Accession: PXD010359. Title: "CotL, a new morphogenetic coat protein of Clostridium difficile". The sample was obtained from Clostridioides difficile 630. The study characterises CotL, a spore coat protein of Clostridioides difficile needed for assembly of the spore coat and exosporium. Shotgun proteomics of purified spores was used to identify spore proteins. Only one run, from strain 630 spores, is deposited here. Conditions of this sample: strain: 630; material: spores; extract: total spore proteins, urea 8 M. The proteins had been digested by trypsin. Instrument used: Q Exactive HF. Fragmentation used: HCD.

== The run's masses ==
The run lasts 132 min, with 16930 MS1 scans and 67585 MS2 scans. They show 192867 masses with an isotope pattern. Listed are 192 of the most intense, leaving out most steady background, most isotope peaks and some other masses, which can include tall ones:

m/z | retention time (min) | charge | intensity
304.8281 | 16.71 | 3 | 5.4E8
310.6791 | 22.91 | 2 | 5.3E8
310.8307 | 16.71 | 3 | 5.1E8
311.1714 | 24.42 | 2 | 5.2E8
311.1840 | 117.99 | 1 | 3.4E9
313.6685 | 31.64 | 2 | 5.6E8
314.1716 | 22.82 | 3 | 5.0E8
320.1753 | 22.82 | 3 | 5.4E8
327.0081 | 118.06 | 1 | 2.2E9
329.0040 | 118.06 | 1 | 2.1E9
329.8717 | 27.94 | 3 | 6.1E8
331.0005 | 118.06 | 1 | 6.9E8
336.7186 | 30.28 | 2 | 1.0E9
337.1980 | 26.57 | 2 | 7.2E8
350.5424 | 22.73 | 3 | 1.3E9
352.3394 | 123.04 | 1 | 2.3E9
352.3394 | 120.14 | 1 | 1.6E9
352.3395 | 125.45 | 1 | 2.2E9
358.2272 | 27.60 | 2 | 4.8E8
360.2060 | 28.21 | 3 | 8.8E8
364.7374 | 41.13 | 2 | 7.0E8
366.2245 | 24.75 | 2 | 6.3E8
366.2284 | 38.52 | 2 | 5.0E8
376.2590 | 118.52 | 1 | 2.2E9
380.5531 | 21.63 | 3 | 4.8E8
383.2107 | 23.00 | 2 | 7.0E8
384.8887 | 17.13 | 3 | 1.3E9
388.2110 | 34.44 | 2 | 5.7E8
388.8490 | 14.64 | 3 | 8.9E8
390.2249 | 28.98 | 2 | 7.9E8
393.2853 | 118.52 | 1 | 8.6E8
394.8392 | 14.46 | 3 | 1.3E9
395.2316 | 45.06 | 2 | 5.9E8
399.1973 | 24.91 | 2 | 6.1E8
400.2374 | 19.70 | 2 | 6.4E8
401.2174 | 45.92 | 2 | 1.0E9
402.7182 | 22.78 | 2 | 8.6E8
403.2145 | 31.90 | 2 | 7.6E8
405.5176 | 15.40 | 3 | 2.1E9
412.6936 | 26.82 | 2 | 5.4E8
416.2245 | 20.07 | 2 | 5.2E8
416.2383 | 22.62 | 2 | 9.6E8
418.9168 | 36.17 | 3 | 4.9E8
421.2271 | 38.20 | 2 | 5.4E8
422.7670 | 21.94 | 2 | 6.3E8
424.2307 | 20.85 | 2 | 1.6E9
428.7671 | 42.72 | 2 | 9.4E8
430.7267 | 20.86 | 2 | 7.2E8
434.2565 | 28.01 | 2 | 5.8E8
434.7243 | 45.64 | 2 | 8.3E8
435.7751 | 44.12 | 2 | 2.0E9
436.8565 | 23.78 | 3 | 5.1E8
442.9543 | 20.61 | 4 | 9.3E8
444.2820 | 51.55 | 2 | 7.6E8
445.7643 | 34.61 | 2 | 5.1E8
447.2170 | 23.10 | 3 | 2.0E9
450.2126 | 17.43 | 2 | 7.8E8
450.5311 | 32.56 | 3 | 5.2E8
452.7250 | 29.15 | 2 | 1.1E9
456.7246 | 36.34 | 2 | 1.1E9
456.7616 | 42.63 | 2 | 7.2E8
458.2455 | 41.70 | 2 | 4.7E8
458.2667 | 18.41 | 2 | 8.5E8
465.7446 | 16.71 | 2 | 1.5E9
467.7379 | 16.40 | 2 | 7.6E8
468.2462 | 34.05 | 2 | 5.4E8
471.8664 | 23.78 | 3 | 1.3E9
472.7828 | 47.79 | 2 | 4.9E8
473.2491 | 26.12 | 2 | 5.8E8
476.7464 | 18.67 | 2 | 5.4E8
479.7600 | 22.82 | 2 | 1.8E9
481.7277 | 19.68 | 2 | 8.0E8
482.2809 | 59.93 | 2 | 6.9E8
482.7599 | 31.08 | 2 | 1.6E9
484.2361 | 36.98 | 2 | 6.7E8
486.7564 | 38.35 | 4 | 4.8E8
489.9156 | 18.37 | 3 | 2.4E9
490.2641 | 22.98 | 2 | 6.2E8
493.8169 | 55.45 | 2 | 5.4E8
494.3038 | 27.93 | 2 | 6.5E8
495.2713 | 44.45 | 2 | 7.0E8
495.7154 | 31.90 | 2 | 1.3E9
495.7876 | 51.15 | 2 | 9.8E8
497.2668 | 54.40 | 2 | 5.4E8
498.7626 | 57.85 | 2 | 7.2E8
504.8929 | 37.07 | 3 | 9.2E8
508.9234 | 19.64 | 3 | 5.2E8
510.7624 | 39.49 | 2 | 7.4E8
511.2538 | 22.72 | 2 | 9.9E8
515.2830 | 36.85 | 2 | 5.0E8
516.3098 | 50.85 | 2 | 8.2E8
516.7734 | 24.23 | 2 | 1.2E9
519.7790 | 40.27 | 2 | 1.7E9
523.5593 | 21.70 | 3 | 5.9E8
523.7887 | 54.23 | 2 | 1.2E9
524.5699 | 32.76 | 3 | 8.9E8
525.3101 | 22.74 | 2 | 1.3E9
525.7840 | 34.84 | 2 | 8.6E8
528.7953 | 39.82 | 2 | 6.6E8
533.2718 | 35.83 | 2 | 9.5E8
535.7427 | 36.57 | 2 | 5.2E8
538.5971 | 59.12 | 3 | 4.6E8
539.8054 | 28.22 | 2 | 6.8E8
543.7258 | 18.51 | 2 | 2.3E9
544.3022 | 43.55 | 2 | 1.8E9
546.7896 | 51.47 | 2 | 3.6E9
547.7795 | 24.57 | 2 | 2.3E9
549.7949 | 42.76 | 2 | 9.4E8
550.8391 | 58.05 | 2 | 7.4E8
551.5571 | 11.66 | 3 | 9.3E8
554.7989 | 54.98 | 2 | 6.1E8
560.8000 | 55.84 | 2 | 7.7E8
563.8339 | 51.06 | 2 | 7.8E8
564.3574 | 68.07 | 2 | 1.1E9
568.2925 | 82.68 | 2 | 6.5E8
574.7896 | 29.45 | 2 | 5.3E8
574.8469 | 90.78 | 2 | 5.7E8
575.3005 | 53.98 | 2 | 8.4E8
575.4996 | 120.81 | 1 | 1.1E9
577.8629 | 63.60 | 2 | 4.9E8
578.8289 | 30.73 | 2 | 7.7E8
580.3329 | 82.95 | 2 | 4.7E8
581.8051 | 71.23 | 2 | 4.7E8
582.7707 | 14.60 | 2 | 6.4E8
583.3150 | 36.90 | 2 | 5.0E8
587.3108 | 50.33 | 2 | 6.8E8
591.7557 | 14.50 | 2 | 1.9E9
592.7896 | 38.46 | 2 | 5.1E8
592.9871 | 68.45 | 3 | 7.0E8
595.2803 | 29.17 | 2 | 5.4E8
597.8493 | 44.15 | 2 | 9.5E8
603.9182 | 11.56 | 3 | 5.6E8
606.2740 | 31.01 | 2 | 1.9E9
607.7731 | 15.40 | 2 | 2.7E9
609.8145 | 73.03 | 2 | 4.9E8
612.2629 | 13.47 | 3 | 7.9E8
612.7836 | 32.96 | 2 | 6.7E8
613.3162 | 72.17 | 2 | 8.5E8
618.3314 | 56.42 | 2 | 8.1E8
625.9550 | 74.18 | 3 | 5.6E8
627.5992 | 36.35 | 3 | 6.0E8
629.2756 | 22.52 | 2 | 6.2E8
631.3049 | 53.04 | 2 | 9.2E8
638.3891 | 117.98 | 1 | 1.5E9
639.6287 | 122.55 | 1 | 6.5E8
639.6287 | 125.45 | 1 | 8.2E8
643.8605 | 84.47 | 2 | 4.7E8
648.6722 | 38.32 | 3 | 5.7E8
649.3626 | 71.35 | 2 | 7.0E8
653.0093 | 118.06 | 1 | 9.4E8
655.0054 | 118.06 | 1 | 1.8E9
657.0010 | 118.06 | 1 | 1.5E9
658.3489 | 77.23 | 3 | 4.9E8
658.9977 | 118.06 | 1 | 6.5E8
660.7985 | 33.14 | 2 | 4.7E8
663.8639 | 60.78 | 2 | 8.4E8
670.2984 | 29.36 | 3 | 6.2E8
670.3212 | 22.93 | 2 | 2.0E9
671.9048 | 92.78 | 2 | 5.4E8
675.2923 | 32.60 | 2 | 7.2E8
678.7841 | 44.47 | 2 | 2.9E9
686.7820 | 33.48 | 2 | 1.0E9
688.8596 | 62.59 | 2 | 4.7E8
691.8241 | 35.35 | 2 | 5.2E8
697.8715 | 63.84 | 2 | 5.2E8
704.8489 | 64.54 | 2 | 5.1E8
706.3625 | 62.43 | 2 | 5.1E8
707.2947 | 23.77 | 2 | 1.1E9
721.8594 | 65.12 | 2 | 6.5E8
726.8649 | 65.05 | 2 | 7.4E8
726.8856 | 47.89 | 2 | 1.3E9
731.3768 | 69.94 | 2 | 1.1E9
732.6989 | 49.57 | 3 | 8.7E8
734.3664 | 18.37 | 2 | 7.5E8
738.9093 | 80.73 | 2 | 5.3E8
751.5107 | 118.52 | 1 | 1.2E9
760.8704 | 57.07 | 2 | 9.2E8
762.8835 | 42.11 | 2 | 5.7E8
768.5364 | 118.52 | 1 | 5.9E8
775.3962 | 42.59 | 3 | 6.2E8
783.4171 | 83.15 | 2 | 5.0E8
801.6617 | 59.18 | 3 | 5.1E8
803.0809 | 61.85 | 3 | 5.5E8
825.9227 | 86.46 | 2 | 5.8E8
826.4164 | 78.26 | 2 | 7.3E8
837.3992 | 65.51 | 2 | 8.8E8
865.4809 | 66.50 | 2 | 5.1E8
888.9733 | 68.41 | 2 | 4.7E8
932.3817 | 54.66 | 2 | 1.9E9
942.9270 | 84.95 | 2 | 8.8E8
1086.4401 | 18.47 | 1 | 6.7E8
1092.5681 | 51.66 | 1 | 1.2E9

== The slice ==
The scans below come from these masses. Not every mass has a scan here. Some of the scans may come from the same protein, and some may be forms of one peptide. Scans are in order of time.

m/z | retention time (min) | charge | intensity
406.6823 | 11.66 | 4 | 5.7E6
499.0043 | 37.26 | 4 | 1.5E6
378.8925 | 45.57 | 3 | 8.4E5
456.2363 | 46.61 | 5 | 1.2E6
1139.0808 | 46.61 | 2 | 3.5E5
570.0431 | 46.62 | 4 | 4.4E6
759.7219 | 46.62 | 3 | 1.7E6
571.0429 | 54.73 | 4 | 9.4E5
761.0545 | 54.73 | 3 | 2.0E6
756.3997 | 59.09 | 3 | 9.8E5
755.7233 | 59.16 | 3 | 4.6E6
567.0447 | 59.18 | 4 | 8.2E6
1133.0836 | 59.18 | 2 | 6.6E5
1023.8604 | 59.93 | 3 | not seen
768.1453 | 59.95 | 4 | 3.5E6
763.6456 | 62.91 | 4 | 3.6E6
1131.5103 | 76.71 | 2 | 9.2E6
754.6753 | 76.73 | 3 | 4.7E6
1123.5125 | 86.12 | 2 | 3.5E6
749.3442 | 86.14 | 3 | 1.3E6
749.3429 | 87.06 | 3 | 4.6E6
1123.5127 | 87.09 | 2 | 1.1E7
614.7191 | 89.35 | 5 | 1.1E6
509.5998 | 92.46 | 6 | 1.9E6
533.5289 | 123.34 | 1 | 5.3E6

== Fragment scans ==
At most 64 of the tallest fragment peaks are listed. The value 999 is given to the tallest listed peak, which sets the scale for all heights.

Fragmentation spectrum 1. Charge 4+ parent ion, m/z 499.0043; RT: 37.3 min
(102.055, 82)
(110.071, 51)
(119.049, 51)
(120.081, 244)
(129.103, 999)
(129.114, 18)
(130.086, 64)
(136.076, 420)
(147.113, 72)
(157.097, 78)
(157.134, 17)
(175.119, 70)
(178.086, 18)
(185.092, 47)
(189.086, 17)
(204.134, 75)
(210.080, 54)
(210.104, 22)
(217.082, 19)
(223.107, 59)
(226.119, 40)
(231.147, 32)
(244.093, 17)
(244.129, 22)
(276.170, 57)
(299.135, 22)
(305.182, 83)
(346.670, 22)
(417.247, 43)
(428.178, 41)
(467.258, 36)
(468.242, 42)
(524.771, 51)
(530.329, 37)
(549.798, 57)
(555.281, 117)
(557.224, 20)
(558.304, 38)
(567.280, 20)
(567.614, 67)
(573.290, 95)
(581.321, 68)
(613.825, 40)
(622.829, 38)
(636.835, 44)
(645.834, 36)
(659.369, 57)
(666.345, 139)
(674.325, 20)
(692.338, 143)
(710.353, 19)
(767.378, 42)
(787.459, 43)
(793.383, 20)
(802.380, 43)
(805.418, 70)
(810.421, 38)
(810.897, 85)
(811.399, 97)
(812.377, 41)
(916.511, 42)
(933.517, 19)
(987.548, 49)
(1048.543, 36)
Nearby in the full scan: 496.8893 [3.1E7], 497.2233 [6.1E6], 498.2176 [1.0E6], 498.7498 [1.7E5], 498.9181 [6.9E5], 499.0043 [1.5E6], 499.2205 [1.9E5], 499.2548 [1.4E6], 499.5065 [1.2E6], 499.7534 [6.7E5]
Interpreted peaks:
* 147.113 = y1
* 204.134 = y2
* 305.182 = y3
* 468.242 = y4
* 555.281 = y5
* 692.338 = y6
* 346.670 = y6²⁺
* 805.418 = y7
* 933.517 = y8
* 467.258 = y8²⁺
* 1048.543 = y9
* 524.771 = y9²⁺
* 581.321 = y10²⁺
* 645.834 = y11²⁺
* 710.353 = y12²⁺
* 767.378 = y13²⁺
* 810.897 = y14²⁺
* 573.290 = y15³⁺
* 276.170 = b2
* 129.103 = y1-H2O
* 130.086 = y1-NH3
* 674.325 = y6-H2O
* 636.835 = y11-H2O²⁺
* 802.380 = y14-NH3²⁺
* 157.097 = int. PS-CO
* 185.092 = int. PS
* 244.093 = int. NE
* 244.129 = int. DK
* 299.135 = int. PSN
* 428.178 = int. PSNE
* 102.055 = immonium E
* 110.071 = immonium H
* 120.081 = immonium F
* 136.076 = immonium Y
* 811.399 = y14²⁺ iso1
Match: FKPSNEEIDKLHSYTGK (prob. 99%)
Protein: Oxidoreductase (CD630_16230, Q186H7)

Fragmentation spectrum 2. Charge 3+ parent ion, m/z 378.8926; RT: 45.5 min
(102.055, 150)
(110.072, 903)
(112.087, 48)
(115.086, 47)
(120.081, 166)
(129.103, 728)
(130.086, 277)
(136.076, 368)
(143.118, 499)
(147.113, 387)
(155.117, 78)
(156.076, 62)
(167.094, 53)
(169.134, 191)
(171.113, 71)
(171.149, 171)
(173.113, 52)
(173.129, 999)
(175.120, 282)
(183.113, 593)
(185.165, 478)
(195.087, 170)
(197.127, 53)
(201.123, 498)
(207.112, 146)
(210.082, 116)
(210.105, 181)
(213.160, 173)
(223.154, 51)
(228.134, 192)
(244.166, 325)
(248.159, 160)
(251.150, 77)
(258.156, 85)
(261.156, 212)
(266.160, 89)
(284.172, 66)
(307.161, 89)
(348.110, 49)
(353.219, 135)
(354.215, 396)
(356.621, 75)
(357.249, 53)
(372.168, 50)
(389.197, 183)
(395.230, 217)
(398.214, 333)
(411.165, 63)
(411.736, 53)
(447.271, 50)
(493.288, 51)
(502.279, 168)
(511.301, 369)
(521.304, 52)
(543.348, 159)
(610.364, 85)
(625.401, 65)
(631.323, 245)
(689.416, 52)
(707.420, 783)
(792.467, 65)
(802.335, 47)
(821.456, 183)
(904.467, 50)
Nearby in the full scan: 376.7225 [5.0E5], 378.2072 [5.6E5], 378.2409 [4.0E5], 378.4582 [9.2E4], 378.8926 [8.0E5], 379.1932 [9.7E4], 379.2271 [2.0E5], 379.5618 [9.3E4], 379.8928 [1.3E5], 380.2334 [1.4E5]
Interpreted peaks:
* 147.113 = y1
* 261.156 = y3
* 398.214 = y4
* 511.301 = y5
* 610.364 = y6
* 707.420 = y7
* 354.215 = y7²⁺
* 821.456 = y8
* 201.123 = b2
* 129.103 = y1-H2O
* 130.086 = y1-NH3
* 502.279 = y10-H2O²⁺
* 183.113 = b2-H2O
* 173.129 = a2
* 167.094 = int. HG-CO
* 169.134 = int. PV-CO
* 185.165 = int. VL-CO
* 195.087 = int. HG
* 197.127 = int. PV
* 213.160 = int. VL
* 223.154 = int. LH-CO
* 228.134 = int. LN
* 251.150 = int. LH
* 447.271 = int. PVLH
* 110.072 = immonium H
Match: ISLNPVLHGGK (prob. 99%)
Protein: Oxidoreductase (CD630_16230, Q186H7)

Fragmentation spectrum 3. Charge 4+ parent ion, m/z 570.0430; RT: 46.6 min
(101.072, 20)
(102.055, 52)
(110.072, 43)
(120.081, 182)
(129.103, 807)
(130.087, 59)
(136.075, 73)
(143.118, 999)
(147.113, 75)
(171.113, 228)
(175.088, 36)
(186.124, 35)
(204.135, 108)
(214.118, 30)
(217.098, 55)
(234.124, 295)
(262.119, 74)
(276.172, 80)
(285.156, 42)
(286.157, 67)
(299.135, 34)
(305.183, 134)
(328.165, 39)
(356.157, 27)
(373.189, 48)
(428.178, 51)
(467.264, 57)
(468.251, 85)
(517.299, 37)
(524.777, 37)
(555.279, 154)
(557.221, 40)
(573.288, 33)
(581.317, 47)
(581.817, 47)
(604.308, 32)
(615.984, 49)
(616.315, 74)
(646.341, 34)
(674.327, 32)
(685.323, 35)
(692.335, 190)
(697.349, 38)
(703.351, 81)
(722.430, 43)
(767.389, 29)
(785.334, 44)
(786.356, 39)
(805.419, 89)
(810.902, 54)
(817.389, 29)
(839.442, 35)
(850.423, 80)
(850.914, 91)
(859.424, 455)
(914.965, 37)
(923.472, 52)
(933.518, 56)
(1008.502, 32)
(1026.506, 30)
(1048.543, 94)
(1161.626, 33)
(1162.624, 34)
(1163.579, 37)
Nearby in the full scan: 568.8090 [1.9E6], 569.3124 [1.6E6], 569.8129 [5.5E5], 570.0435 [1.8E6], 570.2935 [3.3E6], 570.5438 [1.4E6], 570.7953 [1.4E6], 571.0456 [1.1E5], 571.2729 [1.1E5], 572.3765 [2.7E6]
Compared with scan 1, the neutral mass is about 284.15 Da heavier. Recurring here: that scan's y8, y8²⁺, y9, y9²⁺, y10²⁺, y13²⁺, y14²⁺ and y15³⁺.
Interpreted peaks:
* 147.113 = y1
* 204.135 = y2
* 305.183 = y3
* 468.251 = y4
* 555.279 = y5
* 692.335 = y6
* 805.419 = y7
* 933.518 = y8
* 467.264 = y8²⁺
* 1048.543 = y9
* 524.777 = y9²⁺
* 1161.626 = y10
* 581.317 = y10²⁺
* 767.389 = y13²⁺
* 810.902 = y14²⁺
* 859.424 = y15²⁺
* 573.288 = y15³⁺
* 923.472 = y16²⁺
* 615.984 = y16³⁺
* 171.113 = b2
* 285.156 = b3
* 129.103 = y1-H2O
* 130.087 = y1-NH3
* 186.124 = y2-H2O
* 674.327 = y6-H2O
* 850.423 = y15-H2O²⁺
* 850.914 = y15-NH3²⁺
* 914.965 = y16-NH3²⁺
* 143.118 = a2
* 214.118 = int. VN
* 234.124 = int. NF-CO
* 262.119 = int. NF
* 276.172 = int. FK
* 299.135 = int. PSN
* 428.178 = int. PSNE
* 557.221 = int. PSNEE
* 102.055 = immonium E
* 110.072 = immonium H
* 120.081 = immonium F
* 136.075 = immonium Y
* 581.817 = y10²⁺ iso1
* 616.315 = y16³⁺ iso1
* 1162.624 = y10 iso1
Match: AVNFKPSNEEIDKLHSYTGK (prob. 99%)
Protein: Oxidoreductase (CD630_16230, Q186H7)

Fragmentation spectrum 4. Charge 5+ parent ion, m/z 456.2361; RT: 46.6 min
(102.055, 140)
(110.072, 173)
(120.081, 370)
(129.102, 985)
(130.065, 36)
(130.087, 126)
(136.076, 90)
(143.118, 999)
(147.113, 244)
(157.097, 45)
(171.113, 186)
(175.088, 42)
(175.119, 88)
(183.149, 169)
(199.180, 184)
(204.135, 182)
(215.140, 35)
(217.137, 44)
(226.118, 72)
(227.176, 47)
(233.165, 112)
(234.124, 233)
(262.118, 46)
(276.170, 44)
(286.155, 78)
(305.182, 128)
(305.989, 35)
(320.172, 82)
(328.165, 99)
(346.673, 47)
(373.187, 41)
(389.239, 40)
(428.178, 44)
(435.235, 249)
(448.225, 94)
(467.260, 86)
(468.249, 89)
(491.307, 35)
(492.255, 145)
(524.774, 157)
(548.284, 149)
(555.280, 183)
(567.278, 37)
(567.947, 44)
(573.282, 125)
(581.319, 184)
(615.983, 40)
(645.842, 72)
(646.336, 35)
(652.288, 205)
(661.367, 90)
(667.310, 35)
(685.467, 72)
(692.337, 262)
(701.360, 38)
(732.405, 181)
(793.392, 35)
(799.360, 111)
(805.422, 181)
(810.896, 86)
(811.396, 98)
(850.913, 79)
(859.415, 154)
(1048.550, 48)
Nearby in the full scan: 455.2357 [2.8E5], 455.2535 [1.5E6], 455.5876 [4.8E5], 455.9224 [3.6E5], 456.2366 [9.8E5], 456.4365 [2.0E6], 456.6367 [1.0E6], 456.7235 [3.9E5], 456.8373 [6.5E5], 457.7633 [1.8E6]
The same neutral mass as scan 3, in a different charge state and at about the same time. Recurring here: that scan's y8²⁺, y9, y9²⁺, y10²⁺, y14²⁺, y15²⁺, y15³⁺ and y16³⁺.
Interpreted peaks:
* 147.113 = y1
* 204.135 = y2
* 305.182 = y3
* 468.249 = y4
* 555.280 = y5
* 692.337 = y6
* 346.673 = y6²⁺
* 805.422 = y7
* 467.260 = y8²⁺
* 1048.550 = y9
* 524.774 = y9²⁺
* 581.319 = y10²⁺
* 645.842 = y11²⁺
* 810.896 = y14²⁺
* 859.415 = y15²⁺
* 573.282 = y15³⁺
* 615.983 = y16³⁺
* 171.113 = b2
* 129.102 = y1-H2O
* 130.087 = y1-NH3
* 701.360 = y12-H2O²⁺
* 850.913 = y15-NH3²⁺
* 143.118 = a2
* 234.124 = int. NF-CO
* 262.118 = int. NF
* 276.170 = int. FK
* 428.178 = int. PSNE
* 102.055 = immonium E
* 110.072 = immonium H
* 120.081 = immonium F
* 136.076 = immonium Y
* 811.396 = y14²⁺ iso1
Match: AVNFKPSNEEIDKLHSYTGK (prob. 99%)
Protein: Oxidoreductase (CD630_16230, Q186H7)

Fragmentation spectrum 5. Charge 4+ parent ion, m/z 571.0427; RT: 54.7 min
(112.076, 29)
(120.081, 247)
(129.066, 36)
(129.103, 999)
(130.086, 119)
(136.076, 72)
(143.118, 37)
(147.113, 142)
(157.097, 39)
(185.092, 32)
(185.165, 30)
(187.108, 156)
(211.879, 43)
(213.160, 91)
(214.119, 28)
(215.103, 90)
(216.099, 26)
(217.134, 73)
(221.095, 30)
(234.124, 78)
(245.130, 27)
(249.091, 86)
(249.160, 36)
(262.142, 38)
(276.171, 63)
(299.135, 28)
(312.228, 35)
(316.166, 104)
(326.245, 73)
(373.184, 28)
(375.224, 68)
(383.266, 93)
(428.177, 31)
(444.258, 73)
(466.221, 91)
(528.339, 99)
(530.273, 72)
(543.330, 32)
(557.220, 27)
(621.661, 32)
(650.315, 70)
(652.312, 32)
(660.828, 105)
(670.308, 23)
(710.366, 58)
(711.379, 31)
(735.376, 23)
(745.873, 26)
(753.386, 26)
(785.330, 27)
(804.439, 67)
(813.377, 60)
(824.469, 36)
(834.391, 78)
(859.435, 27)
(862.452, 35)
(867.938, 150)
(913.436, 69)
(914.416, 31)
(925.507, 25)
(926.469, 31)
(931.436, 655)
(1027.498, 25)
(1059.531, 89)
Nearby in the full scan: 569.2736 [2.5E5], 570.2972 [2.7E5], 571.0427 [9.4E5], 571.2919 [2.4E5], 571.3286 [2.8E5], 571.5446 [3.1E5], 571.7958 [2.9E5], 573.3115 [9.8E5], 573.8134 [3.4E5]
Interpreted peaks:
* 147.113 = y1
* 262.142 = y2
* 375.224 = y3
* 834.391 = y7
* 931.436 = y8
* 466.221 = y8²⁺
* 1059.531 = y9
* 530.273 = y9²⁺
* 660.828 = y11²⁺
* 710.366 = y12²⁺
* 745.873 = y13²⁺
* 867.938 = y15²⁺
* 621.661 = y16³⁺
* 249.091 = b2
* 862.452 = b8
* 129.103 = y1-H2O
* 130.086 = y1-NH3
* 913.436 = y8-H2O
* 914.416 = y8-NH3
* 652.312 = y11-NH3²⁺
* 859.435 = y15-NH3²⁺
* 185.092 = b2-CH4SO
* 221.095 = a2
* 214.119 = int. VN
* 217.134 = int. PF-CO
* 245.130 = int. PF
* 276.171 = int. FK
* 299.135 = int. PSN
* 316.166 = int. PFA
* 428.177 = int. PSNE
* 444.258 = int. KPFA
* 557.220 = int. PSNEE
* 670.308 = int. PSNEEI
* 120.081 = immonium F
Match: M[+15.9949]TAVKPFAVNFKPSNEEIDK (prob. 99%)
Protein: Oxidoreductase (CD630_16230, Q186H7)

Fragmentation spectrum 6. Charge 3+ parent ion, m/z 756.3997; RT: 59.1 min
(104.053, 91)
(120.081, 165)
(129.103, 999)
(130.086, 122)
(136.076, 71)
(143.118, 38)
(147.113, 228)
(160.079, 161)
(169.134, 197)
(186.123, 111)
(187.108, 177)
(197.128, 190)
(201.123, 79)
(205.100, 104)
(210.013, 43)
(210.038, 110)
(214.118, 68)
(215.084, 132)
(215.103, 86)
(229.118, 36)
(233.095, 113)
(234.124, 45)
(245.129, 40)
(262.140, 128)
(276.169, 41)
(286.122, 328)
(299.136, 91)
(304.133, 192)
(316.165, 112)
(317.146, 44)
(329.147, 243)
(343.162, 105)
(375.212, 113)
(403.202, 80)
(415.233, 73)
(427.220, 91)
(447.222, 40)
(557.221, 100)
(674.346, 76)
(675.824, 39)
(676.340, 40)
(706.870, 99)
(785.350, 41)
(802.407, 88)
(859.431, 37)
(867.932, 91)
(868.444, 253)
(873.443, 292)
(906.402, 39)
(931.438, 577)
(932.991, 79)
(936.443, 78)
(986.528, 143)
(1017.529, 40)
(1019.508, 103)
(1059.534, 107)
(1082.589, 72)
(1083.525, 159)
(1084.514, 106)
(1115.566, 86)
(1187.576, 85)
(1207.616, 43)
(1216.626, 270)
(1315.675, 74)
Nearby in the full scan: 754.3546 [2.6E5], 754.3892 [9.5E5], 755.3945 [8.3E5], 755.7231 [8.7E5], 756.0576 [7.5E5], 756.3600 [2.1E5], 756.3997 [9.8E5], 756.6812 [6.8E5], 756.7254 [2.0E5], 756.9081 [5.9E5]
Interpreted peaks:
* 147.113 = y1
* 262.140 = y2
* 931.438 = y8
* 1059.534 = y9
* 1017.529 = y18²⁺
* 233.095 = b2
* 304.133 = b3
* 403.202 = b4
* 1207.616 = b11
* 129.103 = y1-H2O
* 130.086 = y1-NH3
* 859.431 = y15-H2O²⁺
* 215.084 = b2-H2O
* 286.122 = b3-H2O
* 205.100 = a2
* 299.136 = int. PSN
* 316.165 = int. PFA
* 415.233 = int. PFAV
* 557.221 = int. PSNEE
* 104.053 = immonium M
* 120.081 = immonium F
Match: MTAVKPFAVN[+0.9840]FKPSNEEIDK at M+1 (prob. 50%); or MTAVKPFAVNFKPSNEEIDK at M+2 (prob. 40%)
A deamidated peptide is hard to tell from a heavier isotope of the unmodified one.
Protein: Oxidoreductase (CD630_16230, Q186H7)

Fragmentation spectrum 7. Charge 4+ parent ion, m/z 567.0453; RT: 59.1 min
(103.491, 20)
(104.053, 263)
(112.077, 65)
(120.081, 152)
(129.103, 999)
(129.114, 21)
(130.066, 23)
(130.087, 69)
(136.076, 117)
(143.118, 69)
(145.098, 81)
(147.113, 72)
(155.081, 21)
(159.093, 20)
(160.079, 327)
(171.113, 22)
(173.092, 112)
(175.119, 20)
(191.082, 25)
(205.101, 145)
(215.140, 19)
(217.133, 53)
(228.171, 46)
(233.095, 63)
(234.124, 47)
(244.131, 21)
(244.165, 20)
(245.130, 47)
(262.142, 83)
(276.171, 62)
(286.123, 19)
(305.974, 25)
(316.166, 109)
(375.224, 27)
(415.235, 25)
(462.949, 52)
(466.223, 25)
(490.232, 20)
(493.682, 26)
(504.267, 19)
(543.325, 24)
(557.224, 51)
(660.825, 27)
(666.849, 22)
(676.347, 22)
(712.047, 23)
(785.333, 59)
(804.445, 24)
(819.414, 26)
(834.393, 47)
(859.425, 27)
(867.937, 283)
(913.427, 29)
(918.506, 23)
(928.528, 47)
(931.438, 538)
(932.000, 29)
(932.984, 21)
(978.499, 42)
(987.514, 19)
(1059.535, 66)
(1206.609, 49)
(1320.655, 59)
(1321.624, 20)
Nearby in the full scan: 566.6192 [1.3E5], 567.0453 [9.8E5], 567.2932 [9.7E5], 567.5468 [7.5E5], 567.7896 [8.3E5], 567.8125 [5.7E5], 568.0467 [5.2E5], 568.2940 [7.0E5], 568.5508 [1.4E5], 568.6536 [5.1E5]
Against scan 5, the neutral mass is about 15.99 Da lighter. Recurring here: scan 5's y2, y3, y7, y8, y8²⁺, y9, y11²⁺ and y15²⁺. Shifted by that mass: that scan's b2 to 233.095.
Interpreted peaks:
* 147.113 = y1
* 262.142 = y2
* 375.224 = y3
* 504.267 = y4
* 834.393 = y7
* 931.438 = y8
* 466.223 = y8²⁺
* 1059.535 = y9
* 1206.609 = y10
* 1320.655 = y11
* 660.825 = y11²⁺
* 819.414 = y14²⁺
* 867.937 = y15²⁺
* 932.000 = y16²⁺
* 712.047 = y19³⁺
* 233.095 = b2
* 129.103 = y1-H2O
* 130.087 = y1-NH3
* 244.131 = y2-H2O
* 913.427 = y8-H2O
* 859.425 = y15-NH3²⁺
* 286.123 = b3-H2O
* 205.101 = a2
* 143.118 = int. AV-CO
* 145.098 = int. TA-CO
* 155.081 = int. TA-H2O
* 171.113 = int. AV
* 173.092 = int. TA
* 217.133 = int. PF-CO
* 228.171 = int. VK
* 245.130 = int. PF
* 276.171 = int. FK
* 316.166 = int. PFA
* 415.235 = int. PFAV
* 557.224 = int. PSNEE
* 676.347 = int. PFAVNF
* 104.053 = immonium M
* 120.081 = immonium F
Match: MTAVKPFAVNFKPSNEEIDK (prob. 99%)
Protein: Oxidoreductase (CD630_16230, Q186H7)

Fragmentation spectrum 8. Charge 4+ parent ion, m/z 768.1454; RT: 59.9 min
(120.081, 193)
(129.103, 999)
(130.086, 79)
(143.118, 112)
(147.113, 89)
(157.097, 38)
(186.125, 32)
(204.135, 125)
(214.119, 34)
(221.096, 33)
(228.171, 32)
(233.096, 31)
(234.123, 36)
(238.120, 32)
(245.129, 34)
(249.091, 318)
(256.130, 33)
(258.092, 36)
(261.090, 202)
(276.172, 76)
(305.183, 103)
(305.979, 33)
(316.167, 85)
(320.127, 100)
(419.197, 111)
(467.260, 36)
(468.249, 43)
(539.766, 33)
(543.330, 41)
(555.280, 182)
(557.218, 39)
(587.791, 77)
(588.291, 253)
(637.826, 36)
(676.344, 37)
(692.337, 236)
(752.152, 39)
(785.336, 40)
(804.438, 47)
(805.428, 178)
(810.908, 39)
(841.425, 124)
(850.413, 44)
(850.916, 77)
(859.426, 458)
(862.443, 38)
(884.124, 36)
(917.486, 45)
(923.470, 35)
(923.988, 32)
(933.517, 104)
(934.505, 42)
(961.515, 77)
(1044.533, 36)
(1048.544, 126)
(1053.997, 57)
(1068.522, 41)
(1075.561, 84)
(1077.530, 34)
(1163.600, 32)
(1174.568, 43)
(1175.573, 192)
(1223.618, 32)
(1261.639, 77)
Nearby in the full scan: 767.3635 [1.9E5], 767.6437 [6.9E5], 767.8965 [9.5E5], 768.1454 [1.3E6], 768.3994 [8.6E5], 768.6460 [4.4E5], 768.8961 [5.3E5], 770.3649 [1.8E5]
Interpreted peaks:
* 147.113 = y1
* 204.135 = y2
* 305.183 = y3
* 468.249 = y4
* 555.280 = y5
* 692.337 = y6
* 805.428 = y7
* 933.517 = y8
* 467.260 = y8²⁺
* 1048.544 = y9
* 810.908 = y14²⁺
* 859.426 = y15²⁺
* 923.470 = y16²⁺
* 249.091 = b2
* 320.127 = b3
* 419.197 = b4
* 862.443 = b8
* 961.515 = b9
* 1075.561 = b10
* 129.103 = y1-H2O
* 130.086 = y1-NH3
* 186.125 = y2-H2O
* 850.413 = y15-H2O²⁺
* 850.916 = y15-NH3²⁺
* 256.130 = b3-CH4SO
* 221.096 = a2
* 214.119 = int. VN
* 228.171 = int. VK
* 245.129 = int. PF
* 276.172 = int. FK
* 316.167 = int. PFA
* 557.218 = int. PSNEE
* 676.344 = int. PFAVNF
* 120.081 = immonium F
Match: M[+15.9949]TAVKPFAVNFKPSNEEIDKLHSYTGK at M+2 (prob. 80%); or M[+15.9949]TAVKPFAVN[+0.9840]FKPSNEEIDKLHSYTGK at M+1 (prob. 20%)
A deamidated peptide is hard to tell from a heavier isotope of the unmodified one.
Protein: Oxidoreductase (CD630_16230, Q186H7)

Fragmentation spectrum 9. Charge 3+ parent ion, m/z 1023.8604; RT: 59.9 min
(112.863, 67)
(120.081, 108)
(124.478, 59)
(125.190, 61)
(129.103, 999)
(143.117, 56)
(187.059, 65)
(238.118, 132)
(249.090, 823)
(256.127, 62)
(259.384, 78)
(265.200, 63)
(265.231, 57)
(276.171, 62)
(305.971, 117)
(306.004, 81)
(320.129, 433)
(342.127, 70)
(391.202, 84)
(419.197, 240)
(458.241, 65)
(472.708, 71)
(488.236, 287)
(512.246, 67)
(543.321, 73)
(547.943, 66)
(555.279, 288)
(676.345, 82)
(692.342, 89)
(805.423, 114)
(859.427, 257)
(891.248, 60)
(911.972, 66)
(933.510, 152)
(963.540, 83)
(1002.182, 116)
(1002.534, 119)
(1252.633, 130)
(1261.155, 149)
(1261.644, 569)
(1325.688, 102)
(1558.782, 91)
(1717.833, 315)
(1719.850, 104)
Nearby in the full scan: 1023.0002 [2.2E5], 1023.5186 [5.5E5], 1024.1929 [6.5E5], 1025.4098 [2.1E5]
Interpreted peaks:
* 555.279 = y5
* 692.342 = y6
* 805.423 = y7
* 933.510 = y8
* 1717.833 = y15
* 859.427 = y15²⁺
* 1261.155 = y22²⁺
* 249.090 = b2
* 320.129 = b3
* 419.197 = b4
* 129.103 = y1-H2O
* 1252.633 = y22-NH3²⁺
* 391.202 = a4
* 276.171 = int. FK
* 676.345 = int. PFAVNF
* 120.081 = immonium F
Match: M[+15.9949]TAVKPFAVNFKPSNEEIDKLHSYTGK at M+2 (prob. 80%); or M[+15.9949]TAVKPFAVN[+0.9840]FKPSNEEIDKLHSYTGK at M+1 (prob. 10%)
A deamidated peptide is hard to tell from a heavier isotope of the unmodified one.
Protein: Oxidoreductase (CD630_16230, Q186H7)

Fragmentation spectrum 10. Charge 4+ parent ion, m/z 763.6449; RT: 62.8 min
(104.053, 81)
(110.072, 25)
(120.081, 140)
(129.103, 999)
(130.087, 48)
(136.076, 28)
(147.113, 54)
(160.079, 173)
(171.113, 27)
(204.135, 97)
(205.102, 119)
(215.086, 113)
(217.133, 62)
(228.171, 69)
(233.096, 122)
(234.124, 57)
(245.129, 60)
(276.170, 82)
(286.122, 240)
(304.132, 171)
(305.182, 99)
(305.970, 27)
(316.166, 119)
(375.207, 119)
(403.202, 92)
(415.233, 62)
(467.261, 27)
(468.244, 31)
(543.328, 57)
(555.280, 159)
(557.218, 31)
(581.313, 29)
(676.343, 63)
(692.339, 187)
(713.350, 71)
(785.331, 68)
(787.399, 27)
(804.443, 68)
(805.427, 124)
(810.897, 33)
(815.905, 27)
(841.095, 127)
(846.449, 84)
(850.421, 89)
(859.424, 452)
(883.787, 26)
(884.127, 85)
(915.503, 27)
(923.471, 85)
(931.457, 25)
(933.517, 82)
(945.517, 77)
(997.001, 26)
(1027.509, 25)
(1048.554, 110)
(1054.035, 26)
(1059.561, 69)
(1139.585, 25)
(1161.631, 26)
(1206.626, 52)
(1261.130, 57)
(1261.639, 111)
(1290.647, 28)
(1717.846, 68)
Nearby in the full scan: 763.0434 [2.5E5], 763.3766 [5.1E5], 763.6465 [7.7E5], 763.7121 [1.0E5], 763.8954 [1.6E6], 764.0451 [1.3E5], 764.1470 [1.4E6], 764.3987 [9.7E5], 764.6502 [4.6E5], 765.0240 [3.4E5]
Compared with scan 4, this peptide measures about 774.41 Da heavier. The peaks in common include scan 4's y5, y6, y7, y8²⁺, y9, y10²⁺, y14²⁺ and y15²⁺. Moved by the same mass: that scan's b2 to 945.517 (b9 here).
Interpreted peaks:
* 147.113 = y1
* 204.135 = y2
* 305.182 = y3
* 468.244 = y4
* 555.280 = y5
* 692.339 = y6
* 805.427 = y7
* 933.517 = y8
* 467.261 = y8²⁺
* 1048.554 = y9
* 1161.631 = y10
* 581.313 = y10²⁺
* 1290.647 = y11
* 810.897 = y14²⁺
* 1717.846 = y15
* 859.424 = y15²⁺
* 923.471 = y16²⁺
* 997.001 = y17²⁺
* 1054.035 = y18²⁺
* 1261.130 = y22²⁺
* 841.095 = y22³⁺
* 883.787 = y23³⁺
* 233.096 = b2
* 304.132 = b3
* 403.202 = b4
* 846.449 = b8
* 945.517 = b9
* 1059.561 = b10
* 1206.626 = b11
* 129.103 = y1-H2O
* 130.087 = y1-NH3
* 787.399 = y7-H2O
* 915.503 = y8-H2O
* 850.421 = y15-H2O²⁺
* 215.086 = b2-H2O
* 286.122 = b3-H2O
* 205.102 = a2
* 375.207 = a4
* 171.113 = int. AV
* 217.133 = int. PF-CO
* 228.171 = int. VK
* 245.129 = int. PF
* 276.170 = int. FK
* 316.166 = int. PFA
* 415.233 = int. PFAV
* 557.218 = int. PSNEE
* 676.343 = int. PFAVNF
* 104.053 = immonium M
* 110.072 = immonium H
* 120.081 = immonium F
* 136.076 = immonium Y
* 1261.639 = y22²⁺ iso1
Match: MTAVKPFAVNFKPSNEEIDKLHSYTGK (prob. 99%)
Protein: Oxidoreductase (CD630_16230, Q186H7)

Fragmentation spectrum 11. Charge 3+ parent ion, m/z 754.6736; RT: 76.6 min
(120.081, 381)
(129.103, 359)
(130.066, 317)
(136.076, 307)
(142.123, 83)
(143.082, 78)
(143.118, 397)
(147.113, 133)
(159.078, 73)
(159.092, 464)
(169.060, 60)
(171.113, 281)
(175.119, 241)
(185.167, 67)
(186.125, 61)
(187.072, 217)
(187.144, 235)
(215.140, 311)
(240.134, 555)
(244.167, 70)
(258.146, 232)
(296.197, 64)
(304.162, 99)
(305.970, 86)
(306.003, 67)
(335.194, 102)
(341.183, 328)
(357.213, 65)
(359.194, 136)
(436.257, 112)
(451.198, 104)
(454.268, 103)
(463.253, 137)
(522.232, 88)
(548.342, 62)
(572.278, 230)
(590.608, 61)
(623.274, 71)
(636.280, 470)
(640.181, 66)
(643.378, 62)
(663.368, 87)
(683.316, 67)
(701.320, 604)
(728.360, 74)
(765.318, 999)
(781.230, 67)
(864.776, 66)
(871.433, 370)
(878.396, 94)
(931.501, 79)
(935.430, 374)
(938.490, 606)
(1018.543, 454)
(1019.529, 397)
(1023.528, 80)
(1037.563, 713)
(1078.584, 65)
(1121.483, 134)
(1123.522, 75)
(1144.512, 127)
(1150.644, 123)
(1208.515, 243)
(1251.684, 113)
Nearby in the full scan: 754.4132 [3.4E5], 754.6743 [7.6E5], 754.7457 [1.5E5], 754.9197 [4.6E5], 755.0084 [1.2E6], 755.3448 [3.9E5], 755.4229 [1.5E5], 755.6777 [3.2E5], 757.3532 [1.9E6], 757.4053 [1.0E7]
Interpreted peaks:
* 175.119 = y1
* 304.162 = y2
* 451.198 = y3
* 522.232 = y4
* 636.280 = y5
* 765.318 = y6
* 878.396 = y7
* 935.430 = y8
* 1121.483 = y10
* 1208.515 = y11
* 171.113 = b2
* 258.146 = b3
* 357.213 = b4
* 572.278 = y5-CH4SO
* 701.320 = y6-CH4SO
* 871.433 = y8-CH4SO
* 240.134 = b3-H2O
* 1123.522 = b11-H2O
* 143.118 = a2
* 159.078 = int. AS
* 169.060 = int. GE-H2O
* 187.072 = int. GE
* 120.081 = immonium F
* 136.076 = immonium Y
* 159.092 = immonium W
Match: VASVFGSYGWSGEGIENAM[+15.9949]ER (prob. 99%)
Protein: Oxidoreductase (CD630_16230, Q186H7)

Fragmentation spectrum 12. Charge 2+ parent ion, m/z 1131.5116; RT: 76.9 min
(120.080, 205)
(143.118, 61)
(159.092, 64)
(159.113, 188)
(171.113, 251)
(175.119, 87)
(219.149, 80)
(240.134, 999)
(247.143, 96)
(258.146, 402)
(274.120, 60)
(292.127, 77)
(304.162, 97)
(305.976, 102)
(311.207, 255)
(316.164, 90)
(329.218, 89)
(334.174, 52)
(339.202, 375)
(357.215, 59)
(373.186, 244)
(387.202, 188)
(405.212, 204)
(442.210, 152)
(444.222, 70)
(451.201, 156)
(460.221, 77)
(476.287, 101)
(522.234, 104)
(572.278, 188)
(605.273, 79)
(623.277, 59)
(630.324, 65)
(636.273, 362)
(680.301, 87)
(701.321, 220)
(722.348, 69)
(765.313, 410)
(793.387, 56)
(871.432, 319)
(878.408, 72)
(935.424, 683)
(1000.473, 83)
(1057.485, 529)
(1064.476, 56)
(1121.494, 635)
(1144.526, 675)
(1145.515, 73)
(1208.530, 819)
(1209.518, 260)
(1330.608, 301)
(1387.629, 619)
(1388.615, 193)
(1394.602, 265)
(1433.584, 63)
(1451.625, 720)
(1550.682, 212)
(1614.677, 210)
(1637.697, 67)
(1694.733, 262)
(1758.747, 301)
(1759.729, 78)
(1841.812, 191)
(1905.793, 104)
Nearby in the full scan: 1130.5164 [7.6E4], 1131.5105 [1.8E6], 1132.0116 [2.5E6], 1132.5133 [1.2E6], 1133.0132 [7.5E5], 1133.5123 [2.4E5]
Same neutral mass as scan 11, at another charge and at about the same time. The peaks in common include scan 11's y3, y4, y5, y6, y7, y8, y10 and y11.
Interpreted peaks:
* 175.119 = y1
* 304.162 = y2
* 451.201 = y3
* 522.234 = y4
* 636.273 = y5
* 765.313 = y6
* 878.408 = y7
* 935.424 = y8
* 1064.476 = y9
* 1121.494 = y10
* 1208.530 = y11
* 1394.602 = y12
* 1451.625 = y13
* 1614.677 = y14
* 1758.747 = y16
* 1905.793 = y17
* 171.113 = b2
* 258.146 = b3
* 357.215 = b4
* 387.202 = y3-CH4SO
* 572.278 = y5-CH4SO
* 701.321 = y6-CH4SO
* 871.432 = y8-CH4SO
* 1000.473 = y9-CH4SO
* 1144.526 = y11-CH4SO
* 1330.608 = y12-CH4SO
* 1387.629 = y13-CH4SO
* 1550.682 = y14-CH4SO
* 1694.733 = y16-CH4SO
* 1841.812 = y17-CH4SO
* 240.134 = b3-H2O
* 339.202 = b4-H2O
* 630.324 = b7-H2O
* 793.387 = b8-H2O
* 143.118 = a2
* 329.218 = a4
* 219.149 = int. VF-CO
* 247.143 = int. VF
* 274.120 = int. WS
* 292.127 = int. FGS
* 316.164 = int. SVF-H2O
* 334.174 = int. SVF
* 405.212 = int. ASVF
* 120.080 = immonium F
* 159.092 = immonium W
Match: VASVFGSYGWSGEGIENAM[+15.9949]ER (prob. 99%)
Protein: Oxidoreductase (CD630_16230, Q186H7)

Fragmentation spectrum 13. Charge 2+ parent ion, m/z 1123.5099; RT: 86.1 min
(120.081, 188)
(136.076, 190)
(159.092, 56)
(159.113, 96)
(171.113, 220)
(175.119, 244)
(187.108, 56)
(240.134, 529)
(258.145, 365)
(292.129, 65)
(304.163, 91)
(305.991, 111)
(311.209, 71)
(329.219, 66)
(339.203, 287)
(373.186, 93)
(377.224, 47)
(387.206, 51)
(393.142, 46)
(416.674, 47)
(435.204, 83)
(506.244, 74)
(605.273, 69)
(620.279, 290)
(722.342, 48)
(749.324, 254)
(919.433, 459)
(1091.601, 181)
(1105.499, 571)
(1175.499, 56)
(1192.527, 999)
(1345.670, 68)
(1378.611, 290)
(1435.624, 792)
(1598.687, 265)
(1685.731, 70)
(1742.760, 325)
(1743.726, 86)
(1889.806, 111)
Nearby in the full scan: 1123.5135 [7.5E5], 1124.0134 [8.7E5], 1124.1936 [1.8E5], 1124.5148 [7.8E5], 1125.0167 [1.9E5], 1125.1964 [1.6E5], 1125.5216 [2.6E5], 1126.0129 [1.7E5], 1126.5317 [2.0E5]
Relative to scan 11, this peptide measures about 15.99 Da lighter. The peaks in common include scan 11's b2, b3, y1 and y2. Shifted by that mass: that scan's y3 to 435.204, y4 to 506.244, y5 to 620.279, y6 to 749.324, y8 to 919.433.
Interpreted peaks:
* 175.119 = y1
* 304.163 = y2
* 435.204 = y3
* 506.244 = y4
* 620.279 = y5
* 749.324 = y6
* 919.433 = y8
* 1105.499 = y10
* 1192.527 = y11
* 1378.611 = y12
* 1435.624 = y13
* 1598.687 = y14
* 1685.731 = y15
* 1742.760 = y16
* 1889.806 = y17
* 171.113 = b2
* 258.145 = b3
* 1175.499 = y11-NH3
* 240.134 = b3-H2O
* 339.203 = b4-H2O
* 159.113 = int. SV-CO
* 187.108 = int. SV
* 292.129 = int. FGS
* 120.081 = immonium F
* 136.076 = immonium Y
* 159.092 = immonium W
Match: VASVFGSYGWSGEGIENAMER (prob. 99%)
Protein: Oxidoreductase (CD630_16230, Q186H7)

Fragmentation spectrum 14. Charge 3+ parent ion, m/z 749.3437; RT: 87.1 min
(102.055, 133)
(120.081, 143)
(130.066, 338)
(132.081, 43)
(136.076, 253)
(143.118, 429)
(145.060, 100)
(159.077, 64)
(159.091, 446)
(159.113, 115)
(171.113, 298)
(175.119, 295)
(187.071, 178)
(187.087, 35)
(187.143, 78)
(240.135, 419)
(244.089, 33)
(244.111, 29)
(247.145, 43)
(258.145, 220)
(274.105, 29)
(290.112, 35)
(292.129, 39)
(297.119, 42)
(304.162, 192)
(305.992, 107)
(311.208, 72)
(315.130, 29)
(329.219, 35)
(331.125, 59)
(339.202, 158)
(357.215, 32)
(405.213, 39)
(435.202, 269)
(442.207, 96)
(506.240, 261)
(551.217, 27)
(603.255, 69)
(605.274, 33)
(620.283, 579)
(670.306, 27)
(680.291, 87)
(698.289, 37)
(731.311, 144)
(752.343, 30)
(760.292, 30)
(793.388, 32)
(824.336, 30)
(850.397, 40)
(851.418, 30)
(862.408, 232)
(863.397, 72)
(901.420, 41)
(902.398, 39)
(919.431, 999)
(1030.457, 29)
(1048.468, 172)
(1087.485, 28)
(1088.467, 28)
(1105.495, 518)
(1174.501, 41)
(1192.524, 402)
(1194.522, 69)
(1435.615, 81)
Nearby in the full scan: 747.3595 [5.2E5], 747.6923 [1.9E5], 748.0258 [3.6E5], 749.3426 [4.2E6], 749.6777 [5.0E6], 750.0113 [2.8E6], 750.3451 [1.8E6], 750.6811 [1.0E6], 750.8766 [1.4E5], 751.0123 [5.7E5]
Same neutral mass as scan 13, at another charge. The peaks in common include scan 13's y1, y2, y3, y4, y5, y8, y10 and y11.
Interpreted peaks:
* 175.119 = y1
* 304.162 = y2
* 435.202 = y3
* 506.240 = y4
* 620.283 = y5
* 862.408 = y7
* 919.431 = y8
* 1048.468 = y9
* 1105.495 = y10
* 1192.524 = y11
* 171.113 = b2
* 258.145 = b3
* 357.215 = b4
* 603.255 = y5-NH3
* 731.311 = y6-H2O
* 901.420 = y8-H2O
* 902.398 = y8-NH3
* 1030.457 = y9-H2O
* 1087.485 = y10-H2O
* 1088.467 = y10-NH3
* 240.135 = b3-H2O
* 339.202 = b4-H2O
* 793.388 = b8-H2O
* 143.118 = a2
* 329.219 = a4
* 145.060 = int. GS
* 159.077 = int. AS
* 187.071 = int. GE
* 244.111 = int. GW
* 247.145 = int. VF
* 274.105 = int. SGE
* 292.129 = int. FGS
* 297.119 = int. ENA-H2O
* 315.130 = int. ENA
* 331.125 = int. SGEG
* 405.213 = int. ASVF
* 102.055 = immonium E
* 120.081 = immonium F
* 136.076 = immonium Y
* 159.091 = immonium W
Match: VASVFGSYGWSGEGIENAMER (prob. 99%)
Protein: Oxidoreductase (CD630_16230, Q186H7)

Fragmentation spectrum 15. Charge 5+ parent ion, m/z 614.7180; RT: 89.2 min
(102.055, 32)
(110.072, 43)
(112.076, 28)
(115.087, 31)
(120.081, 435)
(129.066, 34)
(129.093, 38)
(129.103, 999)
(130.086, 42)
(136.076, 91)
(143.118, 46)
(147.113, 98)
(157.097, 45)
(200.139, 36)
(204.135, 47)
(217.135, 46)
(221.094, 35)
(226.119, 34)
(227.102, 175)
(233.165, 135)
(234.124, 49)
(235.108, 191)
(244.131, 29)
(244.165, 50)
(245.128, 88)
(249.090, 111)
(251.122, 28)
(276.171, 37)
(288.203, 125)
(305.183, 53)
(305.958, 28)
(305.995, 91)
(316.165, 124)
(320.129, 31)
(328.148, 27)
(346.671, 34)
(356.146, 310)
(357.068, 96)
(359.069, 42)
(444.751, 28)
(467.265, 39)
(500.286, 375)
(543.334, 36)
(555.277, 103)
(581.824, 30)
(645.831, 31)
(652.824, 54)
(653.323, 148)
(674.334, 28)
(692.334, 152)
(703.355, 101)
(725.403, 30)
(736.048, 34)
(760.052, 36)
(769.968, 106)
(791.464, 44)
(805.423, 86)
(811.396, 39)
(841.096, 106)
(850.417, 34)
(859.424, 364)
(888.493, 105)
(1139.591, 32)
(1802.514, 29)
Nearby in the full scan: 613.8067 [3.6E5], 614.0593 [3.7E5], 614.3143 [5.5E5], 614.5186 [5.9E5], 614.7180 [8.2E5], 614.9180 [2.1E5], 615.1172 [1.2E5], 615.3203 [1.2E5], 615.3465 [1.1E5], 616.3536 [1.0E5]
Interpreted peaks:
* 147.113 = y1
* 204.135 = y2
* 305.183 = y3
* 555.277 = y5
* 692.334 = y6
* 346.671 = y6²⁺
* 805.423 = y7
* 467.265 = y8²⁺
* 645.831 = y11²⁺
* 859.424 = y15²⁺
* 736.048 = y19³⁺
* 841.096 = y22³⁺
* 249.090 = b2
* 320.129 = b3
* 129.103 = y1-H2O
* 130.086 = y1-NH3
* 674.334 = y6-H2O
* 850.417 = y15-H2O²⁺
* 221.094 = a2
* 316.165 = int. PFA
* 102.055 = immonium E
* 110.072 = immonium H
* 120.081 = immonium F
* 136.076 = immonium Y
Match: M[+15.9949]TAVKPFAVNFKPSNEEIDKLHSYTGK at M+2 (prob. 95%)
Protein: Oxidoreductase (CD630_16230, Q186H7)

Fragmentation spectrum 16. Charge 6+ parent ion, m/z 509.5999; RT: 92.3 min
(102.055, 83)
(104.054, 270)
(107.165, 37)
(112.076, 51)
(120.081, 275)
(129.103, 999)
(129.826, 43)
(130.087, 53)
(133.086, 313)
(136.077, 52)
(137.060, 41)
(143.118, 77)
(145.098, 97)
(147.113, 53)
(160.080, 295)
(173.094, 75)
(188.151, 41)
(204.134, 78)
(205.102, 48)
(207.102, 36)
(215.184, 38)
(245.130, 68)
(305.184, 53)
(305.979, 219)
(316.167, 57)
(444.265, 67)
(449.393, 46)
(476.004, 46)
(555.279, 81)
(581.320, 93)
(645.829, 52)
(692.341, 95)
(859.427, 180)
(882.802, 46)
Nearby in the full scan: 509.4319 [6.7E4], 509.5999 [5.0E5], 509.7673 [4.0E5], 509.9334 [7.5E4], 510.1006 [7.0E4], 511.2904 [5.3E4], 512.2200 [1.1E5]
Interpreted peaks:
* 147.113 = y1
* 204.134 = y2
* 305.184 = y3
* 555.279 = y5
* 692.341 = y6
* 581.320 = y10²⁺
* 645.829 = y11²⁺
* 859.427 = y15²⁺
* 129.103 = y1-H2O
* 130.087 = y1-NH3
* 205.102 = a2
* 316.167 = int. PFA
* 444.265 = int. KPFA
* 102.055 = immonium E
* 104.054 = immonium M
* 120.081 = immonium F
* 136.077 = immonium Y
Match: MTAVKPFAVNFKPSNEEIDKLHSYTGK at M+1 (prob. 85%)
Protein: Oxidoreductase (CD630_16230, Q186H7)

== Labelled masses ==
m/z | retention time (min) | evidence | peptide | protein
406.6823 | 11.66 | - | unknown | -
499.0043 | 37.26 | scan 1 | FKPSNEEIDKLHSYTGK | Oxidoreductase (Q186H7)
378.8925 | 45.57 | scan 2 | ISLNPVLHGGK | Oxidoreductase (Q186H7)
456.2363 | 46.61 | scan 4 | AVNFKPSNEEIDKLHSYTGK | Oxidoreductase (Q186H7)
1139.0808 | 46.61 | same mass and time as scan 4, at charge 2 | AVNFKPSNEEIDKLHSYTGK | Oxidoreductase (Q186H7)
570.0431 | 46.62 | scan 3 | AVNFKPSNEEIDKLHSYTGK | Oxidoreductase (Q186H7)
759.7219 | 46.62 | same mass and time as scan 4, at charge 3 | AVNFKPSNEEIDKLHSYTGK | Oxidoreductase (Q186H7)
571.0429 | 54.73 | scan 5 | M[+15.9949]TAVKPFAVNFKPSNEEIDK | Oxidoreductase (Q186H7)
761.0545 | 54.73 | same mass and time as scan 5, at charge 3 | M[+15.9949]TAVKPFAVNFKPSNEEIDK | Oxidoreductase (Q186H7)
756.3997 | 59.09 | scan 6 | MTAVKPFAVN[+0.9840]FKPSNEEIDK at M+1 (uncertain) | Oxidoreductase (Q186H7)
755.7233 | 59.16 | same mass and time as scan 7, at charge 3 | MTAVKPFAVNFKPSNEEIDK | Oxidoreductase (Q186H7)
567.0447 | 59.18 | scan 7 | MTAVKPFAVNFKPSNEEIDK | Oxidoreductase (Q186H7)
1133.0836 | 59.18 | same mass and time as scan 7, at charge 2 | MTAVKPFAVNFKPSNEEIDK | Oxidoreductase (Q186H7)
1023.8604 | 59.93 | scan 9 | M[+15.9949]TAVKPFAVNFKPSNEEIDKLHSYTGK at M+2 (uncertain) | Oxidoreductase (Q186H7)
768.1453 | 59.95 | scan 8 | M[+15.9949]TAVKPFAVNFKPSNEEIDKLHSYTGK at M+2 (uncertain) | Oxidoreductase (Q186H7)
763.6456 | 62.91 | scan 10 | MTAVKPFAVNFKPSNEEIDKLHSYTGK | Oxidoreductase (Q186H7)
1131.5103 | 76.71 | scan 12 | VASVFGSYGWSGEGIENAM[+15.9949]ER | Oxidoreductase (Q186H7)
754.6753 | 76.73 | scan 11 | VASVFGSYGWSGEGIENAM[+15.9949]ER | Oxidoreductase (Q186H7)
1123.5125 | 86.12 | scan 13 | VASVFGSYGWSGEGIENAMER | Oxidoreductase (Q186H7)
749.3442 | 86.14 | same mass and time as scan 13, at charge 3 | VASVFGSYGWSGEGIENAMER | Oxidoreductase (Q186H7)
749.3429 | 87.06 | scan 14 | VASVFGSYGWSGEGIENAMER | Oxidoreductase (Q186H7)
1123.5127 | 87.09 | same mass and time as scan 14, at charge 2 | VASVFGSYGWSGEGIENAMER | Oxidoreductase (Q186H7)
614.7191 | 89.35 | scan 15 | M[+15.9949]TAVKPFAVNFKPSNEEIDKLHSYTGK at M+2 | Oxidoreductase (Q186H7)
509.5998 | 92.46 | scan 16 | MTAVKPFAVNFKPSNEEIDKLHSYTGK at M+1 | Oxidoreductase (Q186H7)
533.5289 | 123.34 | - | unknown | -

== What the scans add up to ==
- Scans 1, 2, 3, 4, 5, 6, 7, 8, 9, 10, 11, 12, 13, 14, 15 and 16: 6 peptides of Oxidoreductase (CD630_16230, Q186H7). These scans cover residues 332-363 and 369-395 of its 843 residues.